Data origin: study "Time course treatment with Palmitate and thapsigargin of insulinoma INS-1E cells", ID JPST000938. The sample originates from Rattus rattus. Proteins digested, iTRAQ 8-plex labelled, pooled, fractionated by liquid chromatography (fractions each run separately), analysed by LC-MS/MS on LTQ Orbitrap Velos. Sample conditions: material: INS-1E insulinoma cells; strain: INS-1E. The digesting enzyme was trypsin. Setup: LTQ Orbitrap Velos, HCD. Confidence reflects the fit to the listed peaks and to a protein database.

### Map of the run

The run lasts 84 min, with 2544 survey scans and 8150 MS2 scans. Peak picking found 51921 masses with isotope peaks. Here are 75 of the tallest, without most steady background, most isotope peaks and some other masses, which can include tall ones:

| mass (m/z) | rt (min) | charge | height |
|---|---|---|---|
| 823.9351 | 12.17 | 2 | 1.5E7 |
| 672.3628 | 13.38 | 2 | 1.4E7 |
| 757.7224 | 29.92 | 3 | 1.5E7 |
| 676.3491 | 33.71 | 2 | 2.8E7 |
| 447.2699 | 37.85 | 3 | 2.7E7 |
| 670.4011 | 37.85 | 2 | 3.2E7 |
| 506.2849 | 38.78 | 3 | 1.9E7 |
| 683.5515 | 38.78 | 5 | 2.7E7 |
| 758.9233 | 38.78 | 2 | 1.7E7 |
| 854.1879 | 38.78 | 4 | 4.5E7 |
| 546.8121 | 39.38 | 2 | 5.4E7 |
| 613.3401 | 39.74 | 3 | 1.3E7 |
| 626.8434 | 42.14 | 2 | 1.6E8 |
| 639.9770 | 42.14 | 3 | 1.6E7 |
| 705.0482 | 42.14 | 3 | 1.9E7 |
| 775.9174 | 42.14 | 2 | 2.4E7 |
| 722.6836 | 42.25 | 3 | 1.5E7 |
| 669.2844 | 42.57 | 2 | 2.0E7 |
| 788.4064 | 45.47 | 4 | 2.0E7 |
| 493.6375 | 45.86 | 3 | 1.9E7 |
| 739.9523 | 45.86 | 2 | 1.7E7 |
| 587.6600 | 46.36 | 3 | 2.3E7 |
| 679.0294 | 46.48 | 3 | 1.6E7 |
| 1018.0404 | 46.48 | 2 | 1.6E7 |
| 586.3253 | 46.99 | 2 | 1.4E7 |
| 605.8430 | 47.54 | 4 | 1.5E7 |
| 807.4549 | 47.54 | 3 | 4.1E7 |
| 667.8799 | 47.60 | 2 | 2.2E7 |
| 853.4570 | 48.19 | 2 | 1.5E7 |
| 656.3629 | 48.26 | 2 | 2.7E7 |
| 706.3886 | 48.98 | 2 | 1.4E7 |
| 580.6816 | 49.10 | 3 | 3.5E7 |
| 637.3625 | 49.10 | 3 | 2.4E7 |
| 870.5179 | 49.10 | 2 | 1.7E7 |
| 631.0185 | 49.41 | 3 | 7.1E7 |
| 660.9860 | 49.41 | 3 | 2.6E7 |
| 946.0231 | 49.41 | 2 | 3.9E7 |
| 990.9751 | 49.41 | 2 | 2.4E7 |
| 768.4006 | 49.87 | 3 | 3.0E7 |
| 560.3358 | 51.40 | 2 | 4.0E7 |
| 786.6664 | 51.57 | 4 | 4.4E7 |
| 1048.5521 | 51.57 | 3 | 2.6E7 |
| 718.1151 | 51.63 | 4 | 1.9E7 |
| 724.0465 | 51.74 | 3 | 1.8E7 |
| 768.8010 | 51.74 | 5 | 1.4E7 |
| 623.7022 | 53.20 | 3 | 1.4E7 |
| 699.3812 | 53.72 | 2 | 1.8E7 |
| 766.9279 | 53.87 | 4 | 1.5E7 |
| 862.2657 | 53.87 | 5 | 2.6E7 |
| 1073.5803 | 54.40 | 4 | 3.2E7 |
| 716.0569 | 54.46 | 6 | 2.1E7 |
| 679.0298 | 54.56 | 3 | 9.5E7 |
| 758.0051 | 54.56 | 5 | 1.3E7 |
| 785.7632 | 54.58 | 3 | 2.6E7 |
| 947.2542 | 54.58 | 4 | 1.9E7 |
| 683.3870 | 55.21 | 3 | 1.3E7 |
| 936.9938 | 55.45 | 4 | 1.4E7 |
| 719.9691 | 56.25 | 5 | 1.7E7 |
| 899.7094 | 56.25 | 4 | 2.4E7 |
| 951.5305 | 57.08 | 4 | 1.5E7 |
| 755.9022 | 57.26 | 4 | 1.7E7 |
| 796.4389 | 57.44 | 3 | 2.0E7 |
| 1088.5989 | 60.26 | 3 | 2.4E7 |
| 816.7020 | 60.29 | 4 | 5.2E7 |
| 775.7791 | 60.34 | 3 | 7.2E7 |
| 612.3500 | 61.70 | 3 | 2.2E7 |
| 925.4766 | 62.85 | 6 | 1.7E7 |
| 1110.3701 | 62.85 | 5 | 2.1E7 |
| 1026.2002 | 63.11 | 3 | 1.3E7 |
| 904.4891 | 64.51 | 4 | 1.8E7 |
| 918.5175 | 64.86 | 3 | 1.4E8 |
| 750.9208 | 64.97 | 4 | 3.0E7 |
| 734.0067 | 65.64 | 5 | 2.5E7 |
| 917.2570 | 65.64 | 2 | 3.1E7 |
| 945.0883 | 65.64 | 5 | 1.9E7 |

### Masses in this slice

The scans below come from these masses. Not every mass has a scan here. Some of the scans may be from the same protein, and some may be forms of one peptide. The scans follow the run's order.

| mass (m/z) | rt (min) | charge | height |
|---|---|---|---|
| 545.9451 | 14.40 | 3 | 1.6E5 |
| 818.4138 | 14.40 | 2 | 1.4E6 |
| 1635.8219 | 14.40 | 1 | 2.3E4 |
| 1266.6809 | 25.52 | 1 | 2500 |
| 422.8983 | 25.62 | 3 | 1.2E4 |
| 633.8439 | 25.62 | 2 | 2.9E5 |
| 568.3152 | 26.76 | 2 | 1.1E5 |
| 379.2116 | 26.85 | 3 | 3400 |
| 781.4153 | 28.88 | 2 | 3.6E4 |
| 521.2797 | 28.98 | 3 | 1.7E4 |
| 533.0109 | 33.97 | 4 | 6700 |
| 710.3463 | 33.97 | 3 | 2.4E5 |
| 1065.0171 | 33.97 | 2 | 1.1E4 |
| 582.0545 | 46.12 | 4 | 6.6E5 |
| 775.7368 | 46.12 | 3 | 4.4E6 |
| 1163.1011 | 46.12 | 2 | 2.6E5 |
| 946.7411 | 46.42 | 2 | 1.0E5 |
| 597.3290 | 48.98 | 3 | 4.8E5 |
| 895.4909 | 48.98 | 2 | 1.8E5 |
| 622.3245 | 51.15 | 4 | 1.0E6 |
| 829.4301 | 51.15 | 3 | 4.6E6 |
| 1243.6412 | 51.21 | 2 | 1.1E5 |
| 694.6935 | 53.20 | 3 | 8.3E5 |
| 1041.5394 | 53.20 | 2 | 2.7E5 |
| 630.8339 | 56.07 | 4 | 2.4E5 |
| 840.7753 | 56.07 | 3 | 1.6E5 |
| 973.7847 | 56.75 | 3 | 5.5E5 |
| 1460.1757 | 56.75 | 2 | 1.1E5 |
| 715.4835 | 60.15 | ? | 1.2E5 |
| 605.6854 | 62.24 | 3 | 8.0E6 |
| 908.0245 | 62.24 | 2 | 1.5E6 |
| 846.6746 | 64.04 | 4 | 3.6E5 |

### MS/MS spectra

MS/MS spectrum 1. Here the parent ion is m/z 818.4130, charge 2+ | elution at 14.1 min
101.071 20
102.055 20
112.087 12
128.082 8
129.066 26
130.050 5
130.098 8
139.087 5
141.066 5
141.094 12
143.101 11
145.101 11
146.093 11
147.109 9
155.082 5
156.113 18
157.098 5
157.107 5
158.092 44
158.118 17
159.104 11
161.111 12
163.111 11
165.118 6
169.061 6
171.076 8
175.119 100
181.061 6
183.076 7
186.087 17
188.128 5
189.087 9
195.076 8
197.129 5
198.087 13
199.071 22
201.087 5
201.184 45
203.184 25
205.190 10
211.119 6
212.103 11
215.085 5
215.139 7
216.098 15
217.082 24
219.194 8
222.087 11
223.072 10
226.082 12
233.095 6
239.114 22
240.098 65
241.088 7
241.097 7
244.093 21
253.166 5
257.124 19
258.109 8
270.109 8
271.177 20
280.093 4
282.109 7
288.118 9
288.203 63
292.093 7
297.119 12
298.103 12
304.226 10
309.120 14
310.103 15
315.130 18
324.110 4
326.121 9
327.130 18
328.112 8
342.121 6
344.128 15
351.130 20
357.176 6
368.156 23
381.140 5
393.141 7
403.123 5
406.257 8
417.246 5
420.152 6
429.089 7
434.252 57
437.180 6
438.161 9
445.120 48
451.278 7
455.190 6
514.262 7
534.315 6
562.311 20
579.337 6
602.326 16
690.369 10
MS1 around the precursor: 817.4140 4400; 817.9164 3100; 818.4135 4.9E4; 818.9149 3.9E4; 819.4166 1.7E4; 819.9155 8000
Match: [iTRAQ8plex]-EQQQSEANELR
Chance of being right: 99%
From: G kinase-anchoring protein 1 (Gkap1, Q5XIG5, Rattus norvegicus)
Ions assigned: 101.071: immonium Q; 102.055: immonium E; 112.087: immonium R-NH3; 157.107: y1-H2O; 158.092: y1-NH3; 175.119: y1; 270.109: SEA-H2O internal; 271.177: y2-NH3; 288.118: SEA internal; 288.203: y2; 297.119: EAN-H2O internal; 315.130: EAN internal; 357.176: NEL internal; 406.257: a1; 417.246: y3; 434.252: b1; 514.262: y4-NH3; 534.315: a2; 562.311: b2; 602.326: y5; 690.369: b3

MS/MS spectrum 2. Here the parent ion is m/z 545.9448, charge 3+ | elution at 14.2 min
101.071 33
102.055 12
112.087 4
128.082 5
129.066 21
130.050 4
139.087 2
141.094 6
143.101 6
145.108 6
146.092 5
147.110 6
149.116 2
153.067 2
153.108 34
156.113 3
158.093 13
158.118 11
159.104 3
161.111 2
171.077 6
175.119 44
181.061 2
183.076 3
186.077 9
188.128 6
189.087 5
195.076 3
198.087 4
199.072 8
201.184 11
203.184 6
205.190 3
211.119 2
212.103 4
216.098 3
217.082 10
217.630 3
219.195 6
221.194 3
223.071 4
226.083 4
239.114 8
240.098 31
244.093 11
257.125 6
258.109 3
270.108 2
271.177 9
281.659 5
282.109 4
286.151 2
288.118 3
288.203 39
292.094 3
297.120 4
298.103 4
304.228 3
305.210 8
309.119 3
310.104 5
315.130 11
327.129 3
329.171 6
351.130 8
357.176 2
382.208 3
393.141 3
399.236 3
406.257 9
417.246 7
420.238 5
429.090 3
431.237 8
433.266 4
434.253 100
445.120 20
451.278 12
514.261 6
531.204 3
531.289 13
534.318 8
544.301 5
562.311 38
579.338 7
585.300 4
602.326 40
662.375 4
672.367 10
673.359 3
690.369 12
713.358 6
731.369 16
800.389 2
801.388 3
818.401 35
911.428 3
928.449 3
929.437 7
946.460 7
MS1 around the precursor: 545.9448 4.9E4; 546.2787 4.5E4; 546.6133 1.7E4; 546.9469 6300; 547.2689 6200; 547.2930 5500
The same neutral mass as scan 1, at another charge and at about the same time. The peaks in common include that scan's b1, b2, b3, y1, y2, y3 and y5.
Match: [iTRAQ8plex]-EQQQSEANELR
Chance of being right: 99%
From: G kinase-anchoring protein 1 (Gkap1, Q5XIG5, Rattus norvegicus)
Ions assigned: 101.071: immonium Q; 102.055: immonium E; 112.087: immonium R-NH3; 158.093: y1-NH3; 175.119: y1; 189.087: SE-CO internal; 198.087: QS-H2O internal; 199.072: SE-H2O internal; 216.098: QS internal; 217.082: SE internal; 226.083: NE-H2O internal; 244.093: NE internal; 257.125: QQ internal; 270.108: SEA-H2O internal; 271.177: y2-NH3; 288.118: SEA internal; 288.203: y2; 297.120: EAN-H2O internal; 305.210: intact tag; 315.130: EAN internal; 357.176: NEL internal; 399.236: y3-H2O; 406.257: a1; 417.246: y3; 434.253: b1; 514.261: y4-NH3; 531.289: y4; 534.318: a2; 544.301: b2-H2O; 562.311: b2; 585.300: y5-NH3; 602.326: y5; 662.375: a3; 672.367: b3-H2O; 673.359: b3-H2O 13C; 690.369: b3; 713.358: y6-H2O; 731.369: y6; 928.449: y8-H2O; 929.437: y8-NH3; 946.460: y8

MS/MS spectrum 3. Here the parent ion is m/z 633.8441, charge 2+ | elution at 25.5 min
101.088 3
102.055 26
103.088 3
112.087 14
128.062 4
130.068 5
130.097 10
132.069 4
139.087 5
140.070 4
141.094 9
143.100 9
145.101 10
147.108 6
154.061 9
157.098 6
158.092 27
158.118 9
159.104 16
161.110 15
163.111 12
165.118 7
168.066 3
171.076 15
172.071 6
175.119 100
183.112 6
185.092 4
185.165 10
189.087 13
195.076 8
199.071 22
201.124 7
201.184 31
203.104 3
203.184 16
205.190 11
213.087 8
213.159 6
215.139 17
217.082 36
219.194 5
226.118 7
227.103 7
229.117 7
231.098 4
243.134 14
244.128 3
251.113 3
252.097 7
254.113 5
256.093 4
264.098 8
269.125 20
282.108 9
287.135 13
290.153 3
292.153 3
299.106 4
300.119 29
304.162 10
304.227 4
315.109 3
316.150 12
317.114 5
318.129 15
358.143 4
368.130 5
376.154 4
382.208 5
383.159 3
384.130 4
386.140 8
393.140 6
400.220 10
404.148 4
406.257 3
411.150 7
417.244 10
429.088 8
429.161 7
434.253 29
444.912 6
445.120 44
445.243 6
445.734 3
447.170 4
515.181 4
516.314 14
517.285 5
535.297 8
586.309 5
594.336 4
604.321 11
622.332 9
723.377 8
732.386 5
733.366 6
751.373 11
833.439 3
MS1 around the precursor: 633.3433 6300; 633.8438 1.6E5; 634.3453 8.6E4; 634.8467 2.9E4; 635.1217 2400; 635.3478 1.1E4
Match: [iTRAQ8plex]-ETSEVLER
Chance of being right: 99%
From: Phosphatase and actin regulator 4 (rCG_30565, A6IST3, Rattus norvegicus)
Ions assigned: 102.055: immonium E; 112.087: immonium R-NH3; 158.092: y1-NH3; 175.119: y1; 287.135: y2-NH3; 300.119: TSE-H2O internal; 304.162: y2; 316.150: SEV internal; 318.129: TSE internal; 400.220: y3-NH3; 406.257: a1; 417.244: y3; 434.253: b1; 516.314: y4; 517.285: b2-H2O; 535.297: b2; 594.336: a3; 604.321: b3-H2O; 622.332: b3; 723.377: a4; 732.386: y6; 733.366: b4-H2O; 751.373: b4; 833.439: y7

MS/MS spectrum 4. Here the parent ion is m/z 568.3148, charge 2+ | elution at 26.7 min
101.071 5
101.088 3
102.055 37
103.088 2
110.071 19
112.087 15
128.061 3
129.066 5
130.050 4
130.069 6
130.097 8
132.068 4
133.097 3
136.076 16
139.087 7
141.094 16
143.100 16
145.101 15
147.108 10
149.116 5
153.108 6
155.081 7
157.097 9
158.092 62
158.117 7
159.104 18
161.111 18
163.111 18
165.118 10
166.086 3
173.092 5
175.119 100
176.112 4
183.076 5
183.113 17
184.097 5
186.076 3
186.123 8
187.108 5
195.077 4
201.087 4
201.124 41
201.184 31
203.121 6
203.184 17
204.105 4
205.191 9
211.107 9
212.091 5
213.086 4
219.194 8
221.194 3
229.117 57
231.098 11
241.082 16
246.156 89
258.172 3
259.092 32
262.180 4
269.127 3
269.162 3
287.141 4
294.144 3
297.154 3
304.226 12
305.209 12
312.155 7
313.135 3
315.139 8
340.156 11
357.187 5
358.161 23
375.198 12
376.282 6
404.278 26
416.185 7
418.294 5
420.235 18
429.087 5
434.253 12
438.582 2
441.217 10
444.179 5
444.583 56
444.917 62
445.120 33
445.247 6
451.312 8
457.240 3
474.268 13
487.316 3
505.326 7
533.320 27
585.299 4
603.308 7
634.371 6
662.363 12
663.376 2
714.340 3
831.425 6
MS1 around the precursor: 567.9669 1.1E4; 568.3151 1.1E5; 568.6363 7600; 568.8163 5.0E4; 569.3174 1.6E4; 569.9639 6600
Match: [iTRAQ8plex]-VEEVEAR
Chance of being right: 99%
From: 5'-AMP-activated protein kinase catalytic subunit alpha-2 (Prkaa2, Q09137, Rattus norvegicus)
Ions assigned: 102.055: immonium E; 112.087: immonium R-NH3; 158.092: y1-NH3; 175.119: y1; 246.156: y2; 305.209: intact tag; 357.187: y3-H2O; 358.161: EEV internal; 375.198: y3; 376.282: a1; 404.278: b1; 457.240: y4-NH3; 474.268: y4; 505.326: a2; 533.320: b2; 585.299: y5-H2O; 603.308: y5; 634.371: a3; 662.363: b3; 663.376: b3 13C; 714.340: y6-H2O

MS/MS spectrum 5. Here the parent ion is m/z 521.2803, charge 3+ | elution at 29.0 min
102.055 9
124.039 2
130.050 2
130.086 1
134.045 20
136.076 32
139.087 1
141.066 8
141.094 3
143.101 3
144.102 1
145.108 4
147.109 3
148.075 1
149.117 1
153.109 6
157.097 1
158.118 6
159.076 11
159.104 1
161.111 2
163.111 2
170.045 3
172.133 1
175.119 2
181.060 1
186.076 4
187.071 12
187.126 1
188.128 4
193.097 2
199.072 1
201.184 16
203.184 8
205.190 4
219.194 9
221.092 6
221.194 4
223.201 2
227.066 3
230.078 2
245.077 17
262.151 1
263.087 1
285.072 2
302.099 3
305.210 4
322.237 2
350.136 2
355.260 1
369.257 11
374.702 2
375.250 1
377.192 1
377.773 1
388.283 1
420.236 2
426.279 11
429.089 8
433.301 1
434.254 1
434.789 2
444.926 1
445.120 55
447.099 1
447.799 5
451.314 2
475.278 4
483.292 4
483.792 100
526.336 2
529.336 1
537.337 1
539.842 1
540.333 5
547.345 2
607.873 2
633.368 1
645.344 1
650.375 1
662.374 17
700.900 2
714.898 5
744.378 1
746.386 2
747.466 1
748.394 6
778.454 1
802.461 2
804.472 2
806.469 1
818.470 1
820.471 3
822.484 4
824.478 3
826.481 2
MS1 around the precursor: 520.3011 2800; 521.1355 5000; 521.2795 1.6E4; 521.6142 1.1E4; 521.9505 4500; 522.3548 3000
Match: [iTRAQ8plex]-K[iTRAQ8plex]NDIYGED
Chance of being right: 99%
From: Rab GDP dissociation inhibitor beta (Gdi2, P50399, Rattus norvegicus)
Ions assigned: 102.055: immonium E; 134.045: y1; 136.076: immonium Y; 245.077: y2-H2O; 263.087: y2; 302.099: y3-H2O; 305.210: intact tag; 350.136: YGE internal; 369.257: b1++; 426.279: b2++; 475.278: b3-NH3++; 483.792: b3++; 540.333: b4++; 650.375: b6++; 714.898: b7++

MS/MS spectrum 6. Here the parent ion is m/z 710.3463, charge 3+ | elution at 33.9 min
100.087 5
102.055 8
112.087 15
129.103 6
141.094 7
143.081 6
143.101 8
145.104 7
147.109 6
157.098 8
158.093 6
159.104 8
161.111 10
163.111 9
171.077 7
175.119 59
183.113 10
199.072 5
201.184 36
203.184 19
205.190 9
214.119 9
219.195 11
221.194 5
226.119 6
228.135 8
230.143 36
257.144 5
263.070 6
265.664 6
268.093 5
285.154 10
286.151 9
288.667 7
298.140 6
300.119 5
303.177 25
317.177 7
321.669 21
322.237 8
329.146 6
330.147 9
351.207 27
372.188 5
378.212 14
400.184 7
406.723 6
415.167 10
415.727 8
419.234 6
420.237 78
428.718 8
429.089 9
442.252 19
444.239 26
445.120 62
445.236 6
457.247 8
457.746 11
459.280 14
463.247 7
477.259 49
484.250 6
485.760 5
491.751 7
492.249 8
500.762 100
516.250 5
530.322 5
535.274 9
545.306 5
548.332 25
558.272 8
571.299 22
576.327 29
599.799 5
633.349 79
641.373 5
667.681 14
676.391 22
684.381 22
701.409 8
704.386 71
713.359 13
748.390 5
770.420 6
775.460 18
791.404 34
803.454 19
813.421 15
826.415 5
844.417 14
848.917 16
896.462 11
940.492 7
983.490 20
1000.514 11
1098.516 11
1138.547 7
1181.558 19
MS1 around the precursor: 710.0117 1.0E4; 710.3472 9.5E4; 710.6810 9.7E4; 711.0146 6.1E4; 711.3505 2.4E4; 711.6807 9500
Match: [iTRAQ8plex]-DGVGAVM[Oxidation]DSM[Oxidation]ELERQR
Chance of being right: 99%
From: Elongation factor G, mitochondrial (Gfm1, Q07803, Rattus norvegicus)
Ions assigned: 102.055: immonium E; 112.087: immonium R-NH3; 129.103: GV-CO internal; 157.098: GV internal; 158.093: y1-NH3; 175.119: y1; 214.119: GVG internal; 228.135: VGA internal; 230.143: y3++; 263.070: M[Oxidation]D internal; 285.154: GVGA internal; 286.151: y2-NH3; 303.177: y2; 351.207: y5++; 406.723: y6-H2O++; 415.727: y6++; 420.237: b1; 442.252: y3-NH3; 459.280: y3; 477.259: b2; 548.332: a3; 571.299: y4-NH3; 576.327: b3; 633.349: b4; 676.391: a5; 684.381: y5-NH3; 701.409: y5; 704.386: b5; 775.460: a6; 803.454: b6; 813.421: y6-NH3; 1000.514: y8-CH4SO

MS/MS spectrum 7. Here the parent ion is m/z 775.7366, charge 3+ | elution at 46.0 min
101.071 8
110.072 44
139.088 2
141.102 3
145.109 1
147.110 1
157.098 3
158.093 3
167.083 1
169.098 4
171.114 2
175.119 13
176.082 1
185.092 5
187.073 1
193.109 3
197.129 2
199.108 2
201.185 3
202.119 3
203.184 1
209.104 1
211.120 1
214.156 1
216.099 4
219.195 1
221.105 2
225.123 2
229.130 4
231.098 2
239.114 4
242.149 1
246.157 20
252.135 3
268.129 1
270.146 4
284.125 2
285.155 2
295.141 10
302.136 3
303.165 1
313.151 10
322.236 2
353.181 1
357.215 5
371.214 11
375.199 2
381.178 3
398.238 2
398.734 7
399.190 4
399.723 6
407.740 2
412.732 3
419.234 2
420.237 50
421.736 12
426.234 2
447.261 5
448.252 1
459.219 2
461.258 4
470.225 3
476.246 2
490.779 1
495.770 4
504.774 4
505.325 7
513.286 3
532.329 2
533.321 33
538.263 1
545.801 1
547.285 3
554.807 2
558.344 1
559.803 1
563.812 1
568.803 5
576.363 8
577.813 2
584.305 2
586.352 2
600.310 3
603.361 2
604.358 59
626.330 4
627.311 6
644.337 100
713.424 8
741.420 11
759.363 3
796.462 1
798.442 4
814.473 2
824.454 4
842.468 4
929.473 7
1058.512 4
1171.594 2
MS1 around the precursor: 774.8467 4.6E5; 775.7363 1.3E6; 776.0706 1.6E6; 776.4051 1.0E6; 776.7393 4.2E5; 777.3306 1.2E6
Match: [iTRAQ8plex]-DLAHTPSQLEGLDPATEAR
Chance of being right: 99%
From: Cyclin-K (Ccnk, A1L1L5, Rattus norvegicus)
Ions assigned: 101.071: immonium Q; 110.072: immonium H; 141.102: PA-CO internal; 157.098: PS-CO internal; 158.093: y1-NH3; 167.083: PS-H2O internal; 169.098: PA internal; 171.114: GL internal; 175.119: y1; 185.092: PS internal; 187.073: EG internal; 199.108: TP internal; 209.104: AH internal; 211.120: HT-CO internal; 214.156: QL-CO internal; 216.099: SQ internal; 221.105: HT-H2O internal; 229.130: y2-NH3; 231.098: TE internal; 239.114: HT internal; 242.149: QL internal; 246.157: y2; 252.135: PAT-H2O internal; 270.146: PAT internal; 284.125: DPA internal; 295.141: PSQ-H2O internal; 302.136: ATE internal; 313.151: PSQ internal; 371.214: b4++; 375.199: y3; 399.190: PATE internal; 412.732: b5-H2O++; 420.237: b1; 421.736: b5++; 426.234: PSQL internal; 459.219: y4-NH3; 461.258: b6-H2O++; 470.225: PATEA internal; 476.246: y4; 504.774: b7-H2O++; 505.325: a2; 533.321: b2; 547.285: y5; 568.803: b8-H2O++; 576.363: a3; 577.813: b8++; 586.352: b3-H2O; 604.358: b3; 626.330: y6-H2O; 627.311: y6-NH3; 644.337: y6; 713.424: a4; 741.420: b4; 759.363: y7; 814.473: a5; 824.454: b5-H2O; 842.468: b5; 929.473: y9; 1058.512: y10; 1171.594: y11

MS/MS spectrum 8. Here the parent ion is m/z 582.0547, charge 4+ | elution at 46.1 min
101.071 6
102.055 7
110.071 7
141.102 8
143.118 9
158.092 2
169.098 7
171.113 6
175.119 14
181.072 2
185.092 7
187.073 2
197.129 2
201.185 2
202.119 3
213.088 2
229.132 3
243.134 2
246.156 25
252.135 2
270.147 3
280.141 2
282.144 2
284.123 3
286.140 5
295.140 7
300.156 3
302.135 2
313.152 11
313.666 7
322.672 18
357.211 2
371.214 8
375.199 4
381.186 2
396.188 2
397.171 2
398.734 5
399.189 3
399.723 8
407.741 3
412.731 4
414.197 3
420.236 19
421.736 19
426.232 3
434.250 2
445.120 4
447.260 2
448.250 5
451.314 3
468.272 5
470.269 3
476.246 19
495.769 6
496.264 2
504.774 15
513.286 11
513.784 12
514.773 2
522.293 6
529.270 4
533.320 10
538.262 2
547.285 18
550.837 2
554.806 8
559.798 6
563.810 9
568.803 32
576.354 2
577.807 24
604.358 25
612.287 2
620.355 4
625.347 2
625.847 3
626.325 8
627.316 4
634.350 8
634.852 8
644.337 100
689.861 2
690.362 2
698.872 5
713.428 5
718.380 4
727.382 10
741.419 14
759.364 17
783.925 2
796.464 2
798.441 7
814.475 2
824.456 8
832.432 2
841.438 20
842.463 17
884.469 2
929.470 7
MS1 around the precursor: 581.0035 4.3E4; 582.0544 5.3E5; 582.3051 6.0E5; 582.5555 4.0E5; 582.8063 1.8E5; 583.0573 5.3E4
Same neutral mass as scan 7, in a different charge state and at about the same time. The peaks in common include that scan's y1, y2, y3, y4, y5, y6, y7 and y9.
Match: [iTRAQ8plex]-DLAHTPSQLEGLDPATEAR
Chance of being right: 99%
From: Cyclin-K (Ccnk, A1L1L5, Rattus norvegicus)
Ions assigned: 101.071: immonium Q; 102.055: immonium E; 110.071: immonium H; 141.102: PA-CO internal; 143.118: GL-CO internal; 158.092: y1-NH3; 169.098: PA internal; 171.113: GL internal; 175.119: y1; 185.092: PS internal; 187.073: EG internal; 213.088: DP internal; 229.132: y2-NH3; 243.134: LE internal; 246.156: y2; 252.135: PAT-H2O internal; 270.147: PAT internal; 282.144: LEG-H2O internal; 284.123: DPA internal; 286.140: TPS internal; 295.140: PSQ-H2O internal; 300.156: LEG internal; 302.135: ATE internal; 313.152: PSQ internal; 313.666: y6-H2O++; 322.672: y6++; 371.214: b4++; 375.199: y3; 399.189: PATE internal; 412.731: b5-H2O++; 414.197: TPSQ internal; 420.236: b1; 421.736: b5++; 426.232: PSQL internal; 470.269: b6++; 476.246: y4; 504.774: b7-H2O++; 513.784: b7++; 529.270: y5-H2O; 533.320: b2; 547.285: y5; 568.803: b8-H2O++; 577.807: b8++; 604.358: b3; 625.347: b9-H2O++; 625.847: b9-H2O++ 13C; 626.325: y6-H2O; 627.316: y6-NH3; 634.350: b9++; 634.852: b9++ 13C; 644.337: y6; 689.861: b10-H2O++; 690.362: b10-NH3++; 698.872: b10++; 713.428: a4; 718.380: b11-H2O++; 727.382: b11++; 741.419: b4; 759.364: y7; 783.925: b12++; 814.475: a5; 824.456: b5-H2O; 832.432: b13-H2O++; 841.438: b13++; 842.463: b5; 929.470: y9

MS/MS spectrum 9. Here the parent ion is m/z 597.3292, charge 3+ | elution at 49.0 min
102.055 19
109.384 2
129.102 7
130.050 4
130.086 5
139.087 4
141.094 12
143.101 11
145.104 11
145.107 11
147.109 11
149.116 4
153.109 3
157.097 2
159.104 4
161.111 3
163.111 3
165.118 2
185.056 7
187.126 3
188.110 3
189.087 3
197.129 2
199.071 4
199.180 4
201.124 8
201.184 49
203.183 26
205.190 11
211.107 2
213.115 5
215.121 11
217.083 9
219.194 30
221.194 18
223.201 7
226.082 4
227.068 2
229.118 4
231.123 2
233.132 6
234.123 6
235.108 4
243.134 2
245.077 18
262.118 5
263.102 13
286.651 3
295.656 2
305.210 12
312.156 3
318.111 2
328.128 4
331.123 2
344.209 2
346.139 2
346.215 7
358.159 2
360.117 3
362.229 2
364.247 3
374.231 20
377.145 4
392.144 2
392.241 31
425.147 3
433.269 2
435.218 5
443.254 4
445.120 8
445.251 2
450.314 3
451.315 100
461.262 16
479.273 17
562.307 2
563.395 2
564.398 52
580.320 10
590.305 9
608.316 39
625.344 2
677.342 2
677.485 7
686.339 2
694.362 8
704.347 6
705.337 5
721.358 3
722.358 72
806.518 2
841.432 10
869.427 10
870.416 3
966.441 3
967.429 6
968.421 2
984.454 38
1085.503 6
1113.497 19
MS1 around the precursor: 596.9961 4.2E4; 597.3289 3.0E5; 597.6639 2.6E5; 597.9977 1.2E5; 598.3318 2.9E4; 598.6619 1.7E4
Match: [iTRAQ8plex]-SSENFDELLK[iTRAQ8plex]
Chance of being right: 99%
From: Cellular retinoic acid-binding protein 1 (Crabp1, P62966, Rattus norvegicus)
Ions assigned: 102.055: immonium E; 189.087: SE-CO internal; 199.071: SE-H2O internal; 217.083: SE internal; 227.068: DE-H2O internal; 234.123: NF-CO internal; 235.108: FD-CO internal; 243.134: EL internal; 245.077: DE internal; 262.118: NF internal; 263.102: FD internal; 305.210: intact tag; 331.123: SEN internal; 358.159: DEL internal; 364.247: a1; 377.145: NFD internal; 392.144: FDE internal; 392.241: b1; 451.315: y1; 461.262: b2-H2O; 479.273: b2; 564.398: y2; 580.320: a3; 590.305: b3-H2O; 608.316: b3; 677.485: y3; 694.362: a4; 704.347: b4-H2O; 705.337: b4-NH3; 722.358: b4; 806.518: y4; 841.432: a5; 869.427: b5; 870.416: b5 13C; 966.441: b6-H2O; 967.429: b6-NH3; 968.421: b6-NH3 13C; 984.454: b6; 1085.503: a7; 1113.497: b7

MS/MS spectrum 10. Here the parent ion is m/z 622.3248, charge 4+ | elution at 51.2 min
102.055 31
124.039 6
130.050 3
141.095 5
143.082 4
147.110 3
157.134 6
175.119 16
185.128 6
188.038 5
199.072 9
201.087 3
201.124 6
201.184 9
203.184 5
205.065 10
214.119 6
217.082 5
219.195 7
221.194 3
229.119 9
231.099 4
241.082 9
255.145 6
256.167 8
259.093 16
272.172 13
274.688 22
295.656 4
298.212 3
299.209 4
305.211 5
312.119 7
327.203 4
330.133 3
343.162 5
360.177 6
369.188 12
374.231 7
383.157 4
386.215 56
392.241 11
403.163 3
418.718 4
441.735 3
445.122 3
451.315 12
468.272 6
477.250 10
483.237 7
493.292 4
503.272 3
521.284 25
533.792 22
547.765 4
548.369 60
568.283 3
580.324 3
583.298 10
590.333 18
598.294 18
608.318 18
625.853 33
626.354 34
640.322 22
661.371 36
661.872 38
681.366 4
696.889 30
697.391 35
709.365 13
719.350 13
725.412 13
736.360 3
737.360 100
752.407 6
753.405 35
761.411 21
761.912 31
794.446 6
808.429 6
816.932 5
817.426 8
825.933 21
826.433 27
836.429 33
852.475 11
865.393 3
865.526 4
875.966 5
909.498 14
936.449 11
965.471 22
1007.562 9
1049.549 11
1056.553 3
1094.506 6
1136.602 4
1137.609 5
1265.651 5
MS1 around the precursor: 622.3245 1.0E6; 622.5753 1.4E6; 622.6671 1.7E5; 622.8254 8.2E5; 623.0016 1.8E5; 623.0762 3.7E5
Match: [iTRAQ8plex]-SESEVEEAAAIIAQRPDNPR
Chance of being right: 99%
From: Drebrin (Dbn1, Q07266, Rattus norvegicus)
Ions assigned: 102.055: immonium E; 143.082: AA internal; 157.134: AI-CO internal; 175.119: y1; 185.128: AI internal; 199.072: ES-H2O internal; 201.087: EA internal; 201.124: EV-CO internal; 214.119: AAA internal; 217.082: ES internal; 229.119: EV internal; 231.099: EE-CO internal; 241.082: EE-H2O internal; 255.145: y2-NH3; 256.167: AAI internal; 259.093: EE internal; 272.172: y2; 298.212: AII internal; 305.211: intact tag; 312.119: EEA-H2O internal; 327.203: AAAI internal; 330.133: EEA internal; 343.162: EAAA internal; 369.188: y3-NH3; 386.215: y3; 392.241: b1; 441.735: y7++; 477.250: y8++; 483.237: y4-H2O; 493.292: a2; 503.272: b2-H2O; 521.284: b2; 533.792: y9++; 580.324: a3; 590.333: y10++; 598.294: y5; 608.318: b3; 625.853: y11++; 626.354: y11++ 13C; 661.371: y12++; 661.872: y12++ 13C; 696.889: y13++; 697.391: y13++ 13C; 709.365: a4; 719.350: b4-H2O; 737.360: b4; 752.407: y14-H2O++; 761.411: y14++; 761.912: y14++ 13C; 808.429: a5; 816.932: y15-H2O++; 817.426: y15-NH3++; 825.933: y15++; 826.433: y15++ 13C; 836.429: b5; 965.471: b6; 1049.549: y9-NH3; 1094.506: b7
Looks chimeric with: [iTRAQ8plex]-YDGLVGM[Oxidation]FDPK[iTRAQ8plex]/3 at m/z 622.67, with 451.315: y1; 548.369: y2; 583.298: b2; 640.322: b3; 753.405: b4; 852.475: b5; 909.498: b6

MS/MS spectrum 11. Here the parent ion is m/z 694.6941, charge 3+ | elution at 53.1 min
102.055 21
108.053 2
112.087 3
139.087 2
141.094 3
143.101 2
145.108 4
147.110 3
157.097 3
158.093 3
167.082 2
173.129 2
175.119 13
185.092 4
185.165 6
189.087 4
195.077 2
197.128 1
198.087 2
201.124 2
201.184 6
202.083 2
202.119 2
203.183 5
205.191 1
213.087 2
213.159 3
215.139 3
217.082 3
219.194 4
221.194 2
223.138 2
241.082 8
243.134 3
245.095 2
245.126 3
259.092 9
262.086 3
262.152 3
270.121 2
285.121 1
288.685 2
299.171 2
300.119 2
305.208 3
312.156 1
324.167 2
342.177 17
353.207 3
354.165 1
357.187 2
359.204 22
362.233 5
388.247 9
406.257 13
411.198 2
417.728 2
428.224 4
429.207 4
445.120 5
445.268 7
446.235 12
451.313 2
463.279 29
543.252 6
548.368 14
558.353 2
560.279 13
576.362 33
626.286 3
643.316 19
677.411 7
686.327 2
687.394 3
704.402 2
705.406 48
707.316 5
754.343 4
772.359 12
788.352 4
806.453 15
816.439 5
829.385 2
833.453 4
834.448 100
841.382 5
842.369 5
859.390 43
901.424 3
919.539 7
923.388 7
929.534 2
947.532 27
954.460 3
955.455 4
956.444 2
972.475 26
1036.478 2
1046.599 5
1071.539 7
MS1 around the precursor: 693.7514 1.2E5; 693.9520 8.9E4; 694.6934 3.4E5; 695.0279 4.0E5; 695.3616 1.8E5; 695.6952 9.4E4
Match: [iTRAQ8plex]-TGLEELVLSEM[Oxidation]NSPSR
Chance of being right: 99%
From: GRIP1-associated protein 1 (Gripap1, Q9JHZ4, Rattus norvegicus)
Ions assigned: 102.055: immonium E; 112.087: immonium R-NH3; 157.097: SP-CO internal; 158.093: y1-NH3; 167.082: SP-H2O internal; 173.129: LS-CO internal; 175.119: y1; 185.092: SP internal; 185.165: LV-CO internal; 189.087: SE-CO internal; 201.124: LS internal; 202.083: NS internal; 213.159: LV internal; 215.139: LE-CO internal; 217.082: SE internal; 241.082: EE-H2O internal; 243.134: LE internal; 245.126: y2-NH3; 259.092: EE internal; 262.086: M[Oxidation]N internal; 262.152: y2; 305.208: intact tag; 342.177: y3-NH3; 354.165: y6++; 359.204: y3; 406.257: b1; 428.224: y4-H2O; 429.207: y4-NH3; 445.268: b2-H2O; 446.235: y4; 463.279: b2; 543.252: y5-NH3; 548.368: a3; 558.353: b3-H2O; 560.279: y5; 576.362: b3; 643.316: y6-CH4SO; 677.411: a4; 687.394: b4-H2O; 705.406: b4; 707.316: y6; 772.359: y7-CH4SO; 806.453: a5; 816.439: b5-H2O; 834.448: b5; 859.390: y8-CH4SO; 919.539: a6; 923.388: y8; 929.534: b6-H2O; 947.532: b6; 972.475: y9-CH4SO; 1036.478: y9; 1046.599: b7; 1071.539: y10-CH4SO

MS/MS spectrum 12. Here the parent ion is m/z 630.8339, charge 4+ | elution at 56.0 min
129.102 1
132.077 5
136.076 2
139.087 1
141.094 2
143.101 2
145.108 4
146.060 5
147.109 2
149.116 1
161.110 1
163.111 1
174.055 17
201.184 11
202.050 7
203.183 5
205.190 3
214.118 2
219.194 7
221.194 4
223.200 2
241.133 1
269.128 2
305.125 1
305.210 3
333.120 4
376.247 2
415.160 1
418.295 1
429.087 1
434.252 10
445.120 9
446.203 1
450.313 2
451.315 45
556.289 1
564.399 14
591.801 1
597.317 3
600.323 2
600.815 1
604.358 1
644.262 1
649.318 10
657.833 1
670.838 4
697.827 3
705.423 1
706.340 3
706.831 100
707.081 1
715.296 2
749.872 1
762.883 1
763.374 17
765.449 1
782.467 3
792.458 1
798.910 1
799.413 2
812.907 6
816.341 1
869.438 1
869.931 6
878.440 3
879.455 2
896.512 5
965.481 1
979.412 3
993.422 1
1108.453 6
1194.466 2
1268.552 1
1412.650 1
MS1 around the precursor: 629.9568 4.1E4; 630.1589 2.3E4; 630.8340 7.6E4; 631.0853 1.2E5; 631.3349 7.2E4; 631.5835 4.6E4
Match: [iTRAQ8plex]-EYTAGREADDIVNW[Dioxidation]LK[iTRAQ8plex]
Chance of being right: 90%
From: Protein disulfide-isomerase (P4hb, P04785, Rattus norvegicus)
Ions assigned: 136.076: immonium Y; 214.118: VN internal; 305.125: NW[Dioxidation]-CO internal; 305.210: intact tag; 333.120: NW[Dioxidation] internal; 434.252: b1; 446.203: NW[Dioxidation]L internal; 451.315: y1; 556.289: b7++; 564.399: y2; 591.801: b8++; 597.317: b2; 649.318: b9++; 697.827: b10-H2O++; 706.831: b10++; 763.374: b11++; 765.449: y3-NH3; 782.467: y3; 812.907: b12++; 869.931: b13++; 896.512: y4; 965.481: b6-NH3; 1412.650: b10

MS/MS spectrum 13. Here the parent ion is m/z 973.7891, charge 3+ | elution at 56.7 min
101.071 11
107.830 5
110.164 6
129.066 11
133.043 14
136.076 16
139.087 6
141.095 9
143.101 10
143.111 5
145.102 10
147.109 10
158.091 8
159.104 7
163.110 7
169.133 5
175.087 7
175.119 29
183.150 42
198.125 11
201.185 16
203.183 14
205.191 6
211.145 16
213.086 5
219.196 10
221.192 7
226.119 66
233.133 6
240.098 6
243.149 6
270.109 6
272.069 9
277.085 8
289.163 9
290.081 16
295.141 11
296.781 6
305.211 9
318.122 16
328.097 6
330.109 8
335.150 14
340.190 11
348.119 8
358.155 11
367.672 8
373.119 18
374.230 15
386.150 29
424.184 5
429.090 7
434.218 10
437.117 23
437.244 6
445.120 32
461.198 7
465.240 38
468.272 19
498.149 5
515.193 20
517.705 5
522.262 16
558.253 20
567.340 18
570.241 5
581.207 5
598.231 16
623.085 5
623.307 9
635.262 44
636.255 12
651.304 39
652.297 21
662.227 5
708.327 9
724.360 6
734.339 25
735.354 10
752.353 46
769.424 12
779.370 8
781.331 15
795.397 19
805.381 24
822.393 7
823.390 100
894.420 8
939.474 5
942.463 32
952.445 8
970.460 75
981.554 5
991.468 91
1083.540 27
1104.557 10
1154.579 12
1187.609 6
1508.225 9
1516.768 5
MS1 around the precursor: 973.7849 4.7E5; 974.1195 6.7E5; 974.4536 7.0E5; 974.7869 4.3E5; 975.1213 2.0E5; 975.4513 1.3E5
Match: [iTRAQ8plex]-C[Carbamidomethyl]GETAFIAPQC[Carbamidomethyl]EM[Oxidation]IPIEW[Dioxidation]VC[Carbamidomethyl]R
Chance of being right: 85%
Not ruled out: [iTRAQ8plex]-C[Carbamidomethyl]GETAFIAP[Oxidation]QC[Carbamidomethyl]EMIPIEW[Dioxidation]VC[Carbamidomethyl]R - 5%
From: Bifunctional phosphoribosylaminoimidazole carboxylase/phosphoribosylaminoimidazole succinocarboxamide synthetase (Paics, P51583, Rattus norvegicus)
Ions assigned, taking the likeliest candidate: 101.071: immonium Q; 133.043: immonium C(cam); 158.091: y1-NH3; 175.119: y1; 183.150: IP-CO internal; 198.125: PQ-CO internal; 211.145: IP internal; 226.119: PQ internal; 272.069: C[Carbamidomethyl]E-H2O internal; 277.085: EM[Oxidation] internal; 290.081: C[Carbamidomethyl]E internal; 305.211: intact tag; 318.122: y2-NH3; 330.109: EW[Dioxidation]-H2O internal; 335.150: y2; 340.190: PIE internal; 348.119: EW[Dioxidation] internal; 386.150: PQC[Carbamidomethyl] internal; 434.218: y3; 437.117: C[Carbamidomethyl]EM[Oxidation] internal; 437.244: a1; 461.198: IEW[Dioxidation] internal; 465.240: b1; 515.193: PQC[Carbamidomethyl]E internal; 522.262: b2; 558.253: PIEW[Dioxidation] internal; 623.307: a3; 635.262: y4-NH3; 636.255: y4-NH3 13C; 651.304: b3; 652.297: b3 13C; 662.227: PQC[Carbamidomethyl]EM[Oxidation] internal; 724.360: a4; 734.339: b4-H2O; 735.354: b4-H2O 13C; 752.353: b4; 781.331: y5; 795.397: a5; 805.381: b5-H2O; 823.390: b5; 894.420: y6; 942.463: a6; 952.445: b6-H2O; 970.460: b6; 991.468: y7; 1083.540: b7; 1104.557: y8; 1154.579: b8

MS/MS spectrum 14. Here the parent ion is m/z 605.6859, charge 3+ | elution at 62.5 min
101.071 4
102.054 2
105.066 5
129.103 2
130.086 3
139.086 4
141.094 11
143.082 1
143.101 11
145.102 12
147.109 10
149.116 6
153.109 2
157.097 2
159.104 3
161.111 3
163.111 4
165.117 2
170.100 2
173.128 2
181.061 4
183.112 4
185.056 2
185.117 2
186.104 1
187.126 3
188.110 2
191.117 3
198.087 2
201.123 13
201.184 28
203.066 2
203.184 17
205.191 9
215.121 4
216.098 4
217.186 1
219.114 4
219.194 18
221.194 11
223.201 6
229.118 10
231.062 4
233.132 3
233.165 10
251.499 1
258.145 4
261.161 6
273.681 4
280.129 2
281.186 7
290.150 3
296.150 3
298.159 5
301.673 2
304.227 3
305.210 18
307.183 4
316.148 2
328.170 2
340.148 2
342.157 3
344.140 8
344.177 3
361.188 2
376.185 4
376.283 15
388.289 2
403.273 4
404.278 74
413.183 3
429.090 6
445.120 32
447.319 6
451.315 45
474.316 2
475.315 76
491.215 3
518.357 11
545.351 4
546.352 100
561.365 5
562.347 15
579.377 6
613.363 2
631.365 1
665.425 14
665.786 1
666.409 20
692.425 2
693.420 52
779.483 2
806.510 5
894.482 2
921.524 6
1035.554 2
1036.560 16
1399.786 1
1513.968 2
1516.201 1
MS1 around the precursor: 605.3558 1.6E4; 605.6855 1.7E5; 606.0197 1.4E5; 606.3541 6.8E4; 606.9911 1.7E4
Match: [iTRAQ8plex]-VAAFLDDLSQK[iTRAQ8plex]
Chance of being right: 99%
From: Neurolysin, mitochondrial (Nln, P42676, Rattus norvegicus)
Ions assigned: 101.071: immonium Q; 143.082: AA internal; 173.128: LS-CO internal; 183.112: LS-H2O internal; 191.117: AF-CO internal; 198.087: SQ-H2O internal; 201.123: LS internal; 203.066: DD-CO internal; 216.098: SQ internal; 219.114: AF internal; 229.118: LD internal; 231.062: DD internal; 233.165: FL-CO internal; 261.161: FL internal; 290.150: AAF internal; 305.210: intact tag; 316.148: DLS internal; 344.140: LDD internal; 376.185: FLD internal; 376.283: a1; 404.278: b1; 447.319: a2; 451.315: y1; 475.315: b2; 491.215: FLDD internal; 518.357: a3; 546.352: b3; 561.365: y2-H2O; 562.347: y2-NH3; 579.377: y2; 665.425: a4; 666.409: y3; 693.420: b4; 779.483: y4; 806.510: b5; 921.524: b6; 1036.560: b7

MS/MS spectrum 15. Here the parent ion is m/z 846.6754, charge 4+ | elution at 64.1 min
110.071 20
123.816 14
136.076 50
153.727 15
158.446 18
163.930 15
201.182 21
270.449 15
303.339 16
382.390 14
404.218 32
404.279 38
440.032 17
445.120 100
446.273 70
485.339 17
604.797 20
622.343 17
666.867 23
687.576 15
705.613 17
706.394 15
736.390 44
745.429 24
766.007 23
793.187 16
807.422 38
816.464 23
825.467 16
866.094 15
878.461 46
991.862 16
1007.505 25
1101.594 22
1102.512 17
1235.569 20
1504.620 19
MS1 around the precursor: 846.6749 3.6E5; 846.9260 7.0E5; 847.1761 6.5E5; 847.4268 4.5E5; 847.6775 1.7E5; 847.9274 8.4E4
Match: [iTRAQ8plex]-VW[Dioxidation]NAAENSYVETLFGHQDAVAALDALSR
Chance of being right: 40%
From: U3 small nucleolar RNA-interacting protein 2 (Rrp9, F7EPW8, Rattus norvegicus), if the peptide is right
Ions assigned: 110.071: immonium H; 136.076: immonium Y; 404.279: b1; 446.273: y4; 622.343: b2; 736.390: b3; 745.429: y7; 807.422: b4; 816.464: y8; 878.461: b5; 1007.505: b6; 1101.594: y11

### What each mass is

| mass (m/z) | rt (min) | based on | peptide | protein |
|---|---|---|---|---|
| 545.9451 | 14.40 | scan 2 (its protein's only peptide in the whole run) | [iTRAQ8plex]-EQQQSEANELR | Gkap1 (rests on one peptide) |
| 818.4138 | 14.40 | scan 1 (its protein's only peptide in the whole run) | [iTRAQ8plex]-EQQQSEANELR | Gkap1 (rests on one peptide) |
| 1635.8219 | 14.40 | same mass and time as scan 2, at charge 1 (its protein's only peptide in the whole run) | [iTRAQ8plex]-EQQQSEANELR | Gkap1 (rests on one peptide) |
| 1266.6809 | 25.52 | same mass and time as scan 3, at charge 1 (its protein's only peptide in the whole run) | [iTRAQ8plex]-ETSEVLER | Phosphatase and actin regulator 4 (A6IST3) (rests on one peptide) |
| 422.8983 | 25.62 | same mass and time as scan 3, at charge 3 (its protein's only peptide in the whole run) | [iTRAQ8plex]-ETSEVLER | Phosphatase and actin regulator 4 (A6IST3) (rests on one peptide) |
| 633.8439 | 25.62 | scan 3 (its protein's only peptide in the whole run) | [iTRAQ8plex]-ETSEVLER | Phosphatase and actin regulator 4 (A6IST3) (rests on one peptide) |
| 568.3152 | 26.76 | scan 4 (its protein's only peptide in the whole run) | [iTRAQ8plex]-VEEVEAR | Prkaa2 (rests on one peptide) |
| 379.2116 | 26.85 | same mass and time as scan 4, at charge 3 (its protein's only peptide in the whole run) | [iTRAQ8plex]-VEEVEAR | Prkaa2 (rests on one peptide) |
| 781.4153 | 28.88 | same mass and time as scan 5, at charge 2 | [iTRAQ8plex]-K[iTRAQ8plex]NDIYGED | Gdi2 |
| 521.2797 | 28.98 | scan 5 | [iTRAQ8plex]-K[iTRAQ8plex]NDIYGED | Gdi2 |
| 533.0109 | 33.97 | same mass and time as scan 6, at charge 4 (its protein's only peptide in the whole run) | [iTRAQ8plex]-DGVGAVM[Oxidation]DSM[Oxidation]ELERQR | Gfm1 (rests on one peptide) |
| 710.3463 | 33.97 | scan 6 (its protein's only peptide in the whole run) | [iTRAQ8plex]-DGVGAVM[Oxidation]DSM[Oxidation]ELERQR | Gfm1 (rests on one peptide) |
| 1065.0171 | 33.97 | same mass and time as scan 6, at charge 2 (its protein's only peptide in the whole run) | [iTRAQ8plex]-DGVGAVM[Oxidation]DSM[Oxidation]ELERQR | Gfm1 (rests on one peptide) |
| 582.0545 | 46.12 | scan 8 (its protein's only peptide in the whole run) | [iTRAQ8plex]-DLAHTPSQLEGLDPATEAR | Ccnk (rests on one peptide) |
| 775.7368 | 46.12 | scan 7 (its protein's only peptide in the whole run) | [iTRAQ8plex]-DLAHTPSQLEGLDPATEAR | Ccnk (rests on one peptide) |
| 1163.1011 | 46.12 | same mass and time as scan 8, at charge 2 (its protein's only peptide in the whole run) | [iTRAQ8plex]-DLAHTPSQLEGLDPATEAR | Ccnk (rests on one peptide) |
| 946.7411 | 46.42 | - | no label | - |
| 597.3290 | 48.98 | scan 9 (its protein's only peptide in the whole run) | [iTRAQ8plex]-SSENFDELLK[iTRAQ8plex] | Crabp1 (rests on one peptide) |
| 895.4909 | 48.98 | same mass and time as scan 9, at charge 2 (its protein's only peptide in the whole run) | [iTRAQ8plex]-SSENFDELLK[iTRAQ8plex] | Crabp1 (rests on one peptide) |
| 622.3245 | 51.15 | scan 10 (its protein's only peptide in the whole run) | [iTRAQ8plex]-SESEVEEAAAIIAQRPDNPR | Dbn1 (rests on one peptide) |
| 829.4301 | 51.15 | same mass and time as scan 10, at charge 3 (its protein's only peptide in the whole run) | [iTRAQ8plex]-SESEVEEAAAIIAQRPDNPR | Dbn1 (rests on one peptide) |
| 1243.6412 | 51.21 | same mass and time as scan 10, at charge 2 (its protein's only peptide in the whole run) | [iTRAQ8plex]-SESEVEEAAAIIAQRPDNPR | Dbn1 (rests on one peptide) |
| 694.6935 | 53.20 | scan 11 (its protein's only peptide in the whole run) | [iTRAQ8plex]-TGLEELVLSEM[Oxidation]NSPSR | Gripap1 (rests on one peptide) |
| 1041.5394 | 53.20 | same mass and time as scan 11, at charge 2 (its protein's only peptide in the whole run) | [iTRAQ8plex]-TGLEELVLSEM[Oxidation]NSPSR | Gripap1 (rests on one peptide) |
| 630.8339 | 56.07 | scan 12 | [iTRAQ8plex]-EYTAGREADDIVNW[Dioxidation]LK[iTRAQ8plex] | P4hb |
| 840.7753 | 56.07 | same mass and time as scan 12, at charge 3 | [iTRAQ8plex]-EYTAGREADDIVNW[Dioxidation]LK[iTRAQ8plex] | P4hb |
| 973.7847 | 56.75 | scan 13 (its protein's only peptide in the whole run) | [iTRAQ8plex]-C[Carbamidomethyl]GETAFIAPQC[Carbamidomethyl]EM[Oxidation]IPIEW[Dioxidation]VC[Carbamidomethyl]R (site uncertain) | Paics (rests on one peptide) |
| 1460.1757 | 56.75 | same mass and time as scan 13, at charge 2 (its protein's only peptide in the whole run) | [iTRAQ8plex]-C[Carbamidomethyl]GETAFIAPQC[Carbamidomethyl]EM[Oxidation]IPIEW[Dioxidation]VC[Carbamidomethyl]R (site uncertain) | Paics (rests on one peptide) |
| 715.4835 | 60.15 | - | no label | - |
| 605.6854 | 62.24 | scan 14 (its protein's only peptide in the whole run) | [iTRAQ8plex]-VAAFLDDLSQK[iTRAQ8plex] | Nln (rests on one peptide) |
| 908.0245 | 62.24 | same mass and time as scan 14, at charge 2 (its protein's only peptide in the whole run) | [iTRAQ8plex]-VAAFLDDLSQK[iTRAQ8plex] | Nln (rests on one peptide) |
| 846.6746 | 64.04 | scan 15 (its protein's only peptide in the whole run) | [iTRAQ8plex]-VW[Dioxidation]NAAENSYVETLFGHQDAVAALDALSR (only a guess) | Rrp9, if the peptide is right (rests on one peptide) |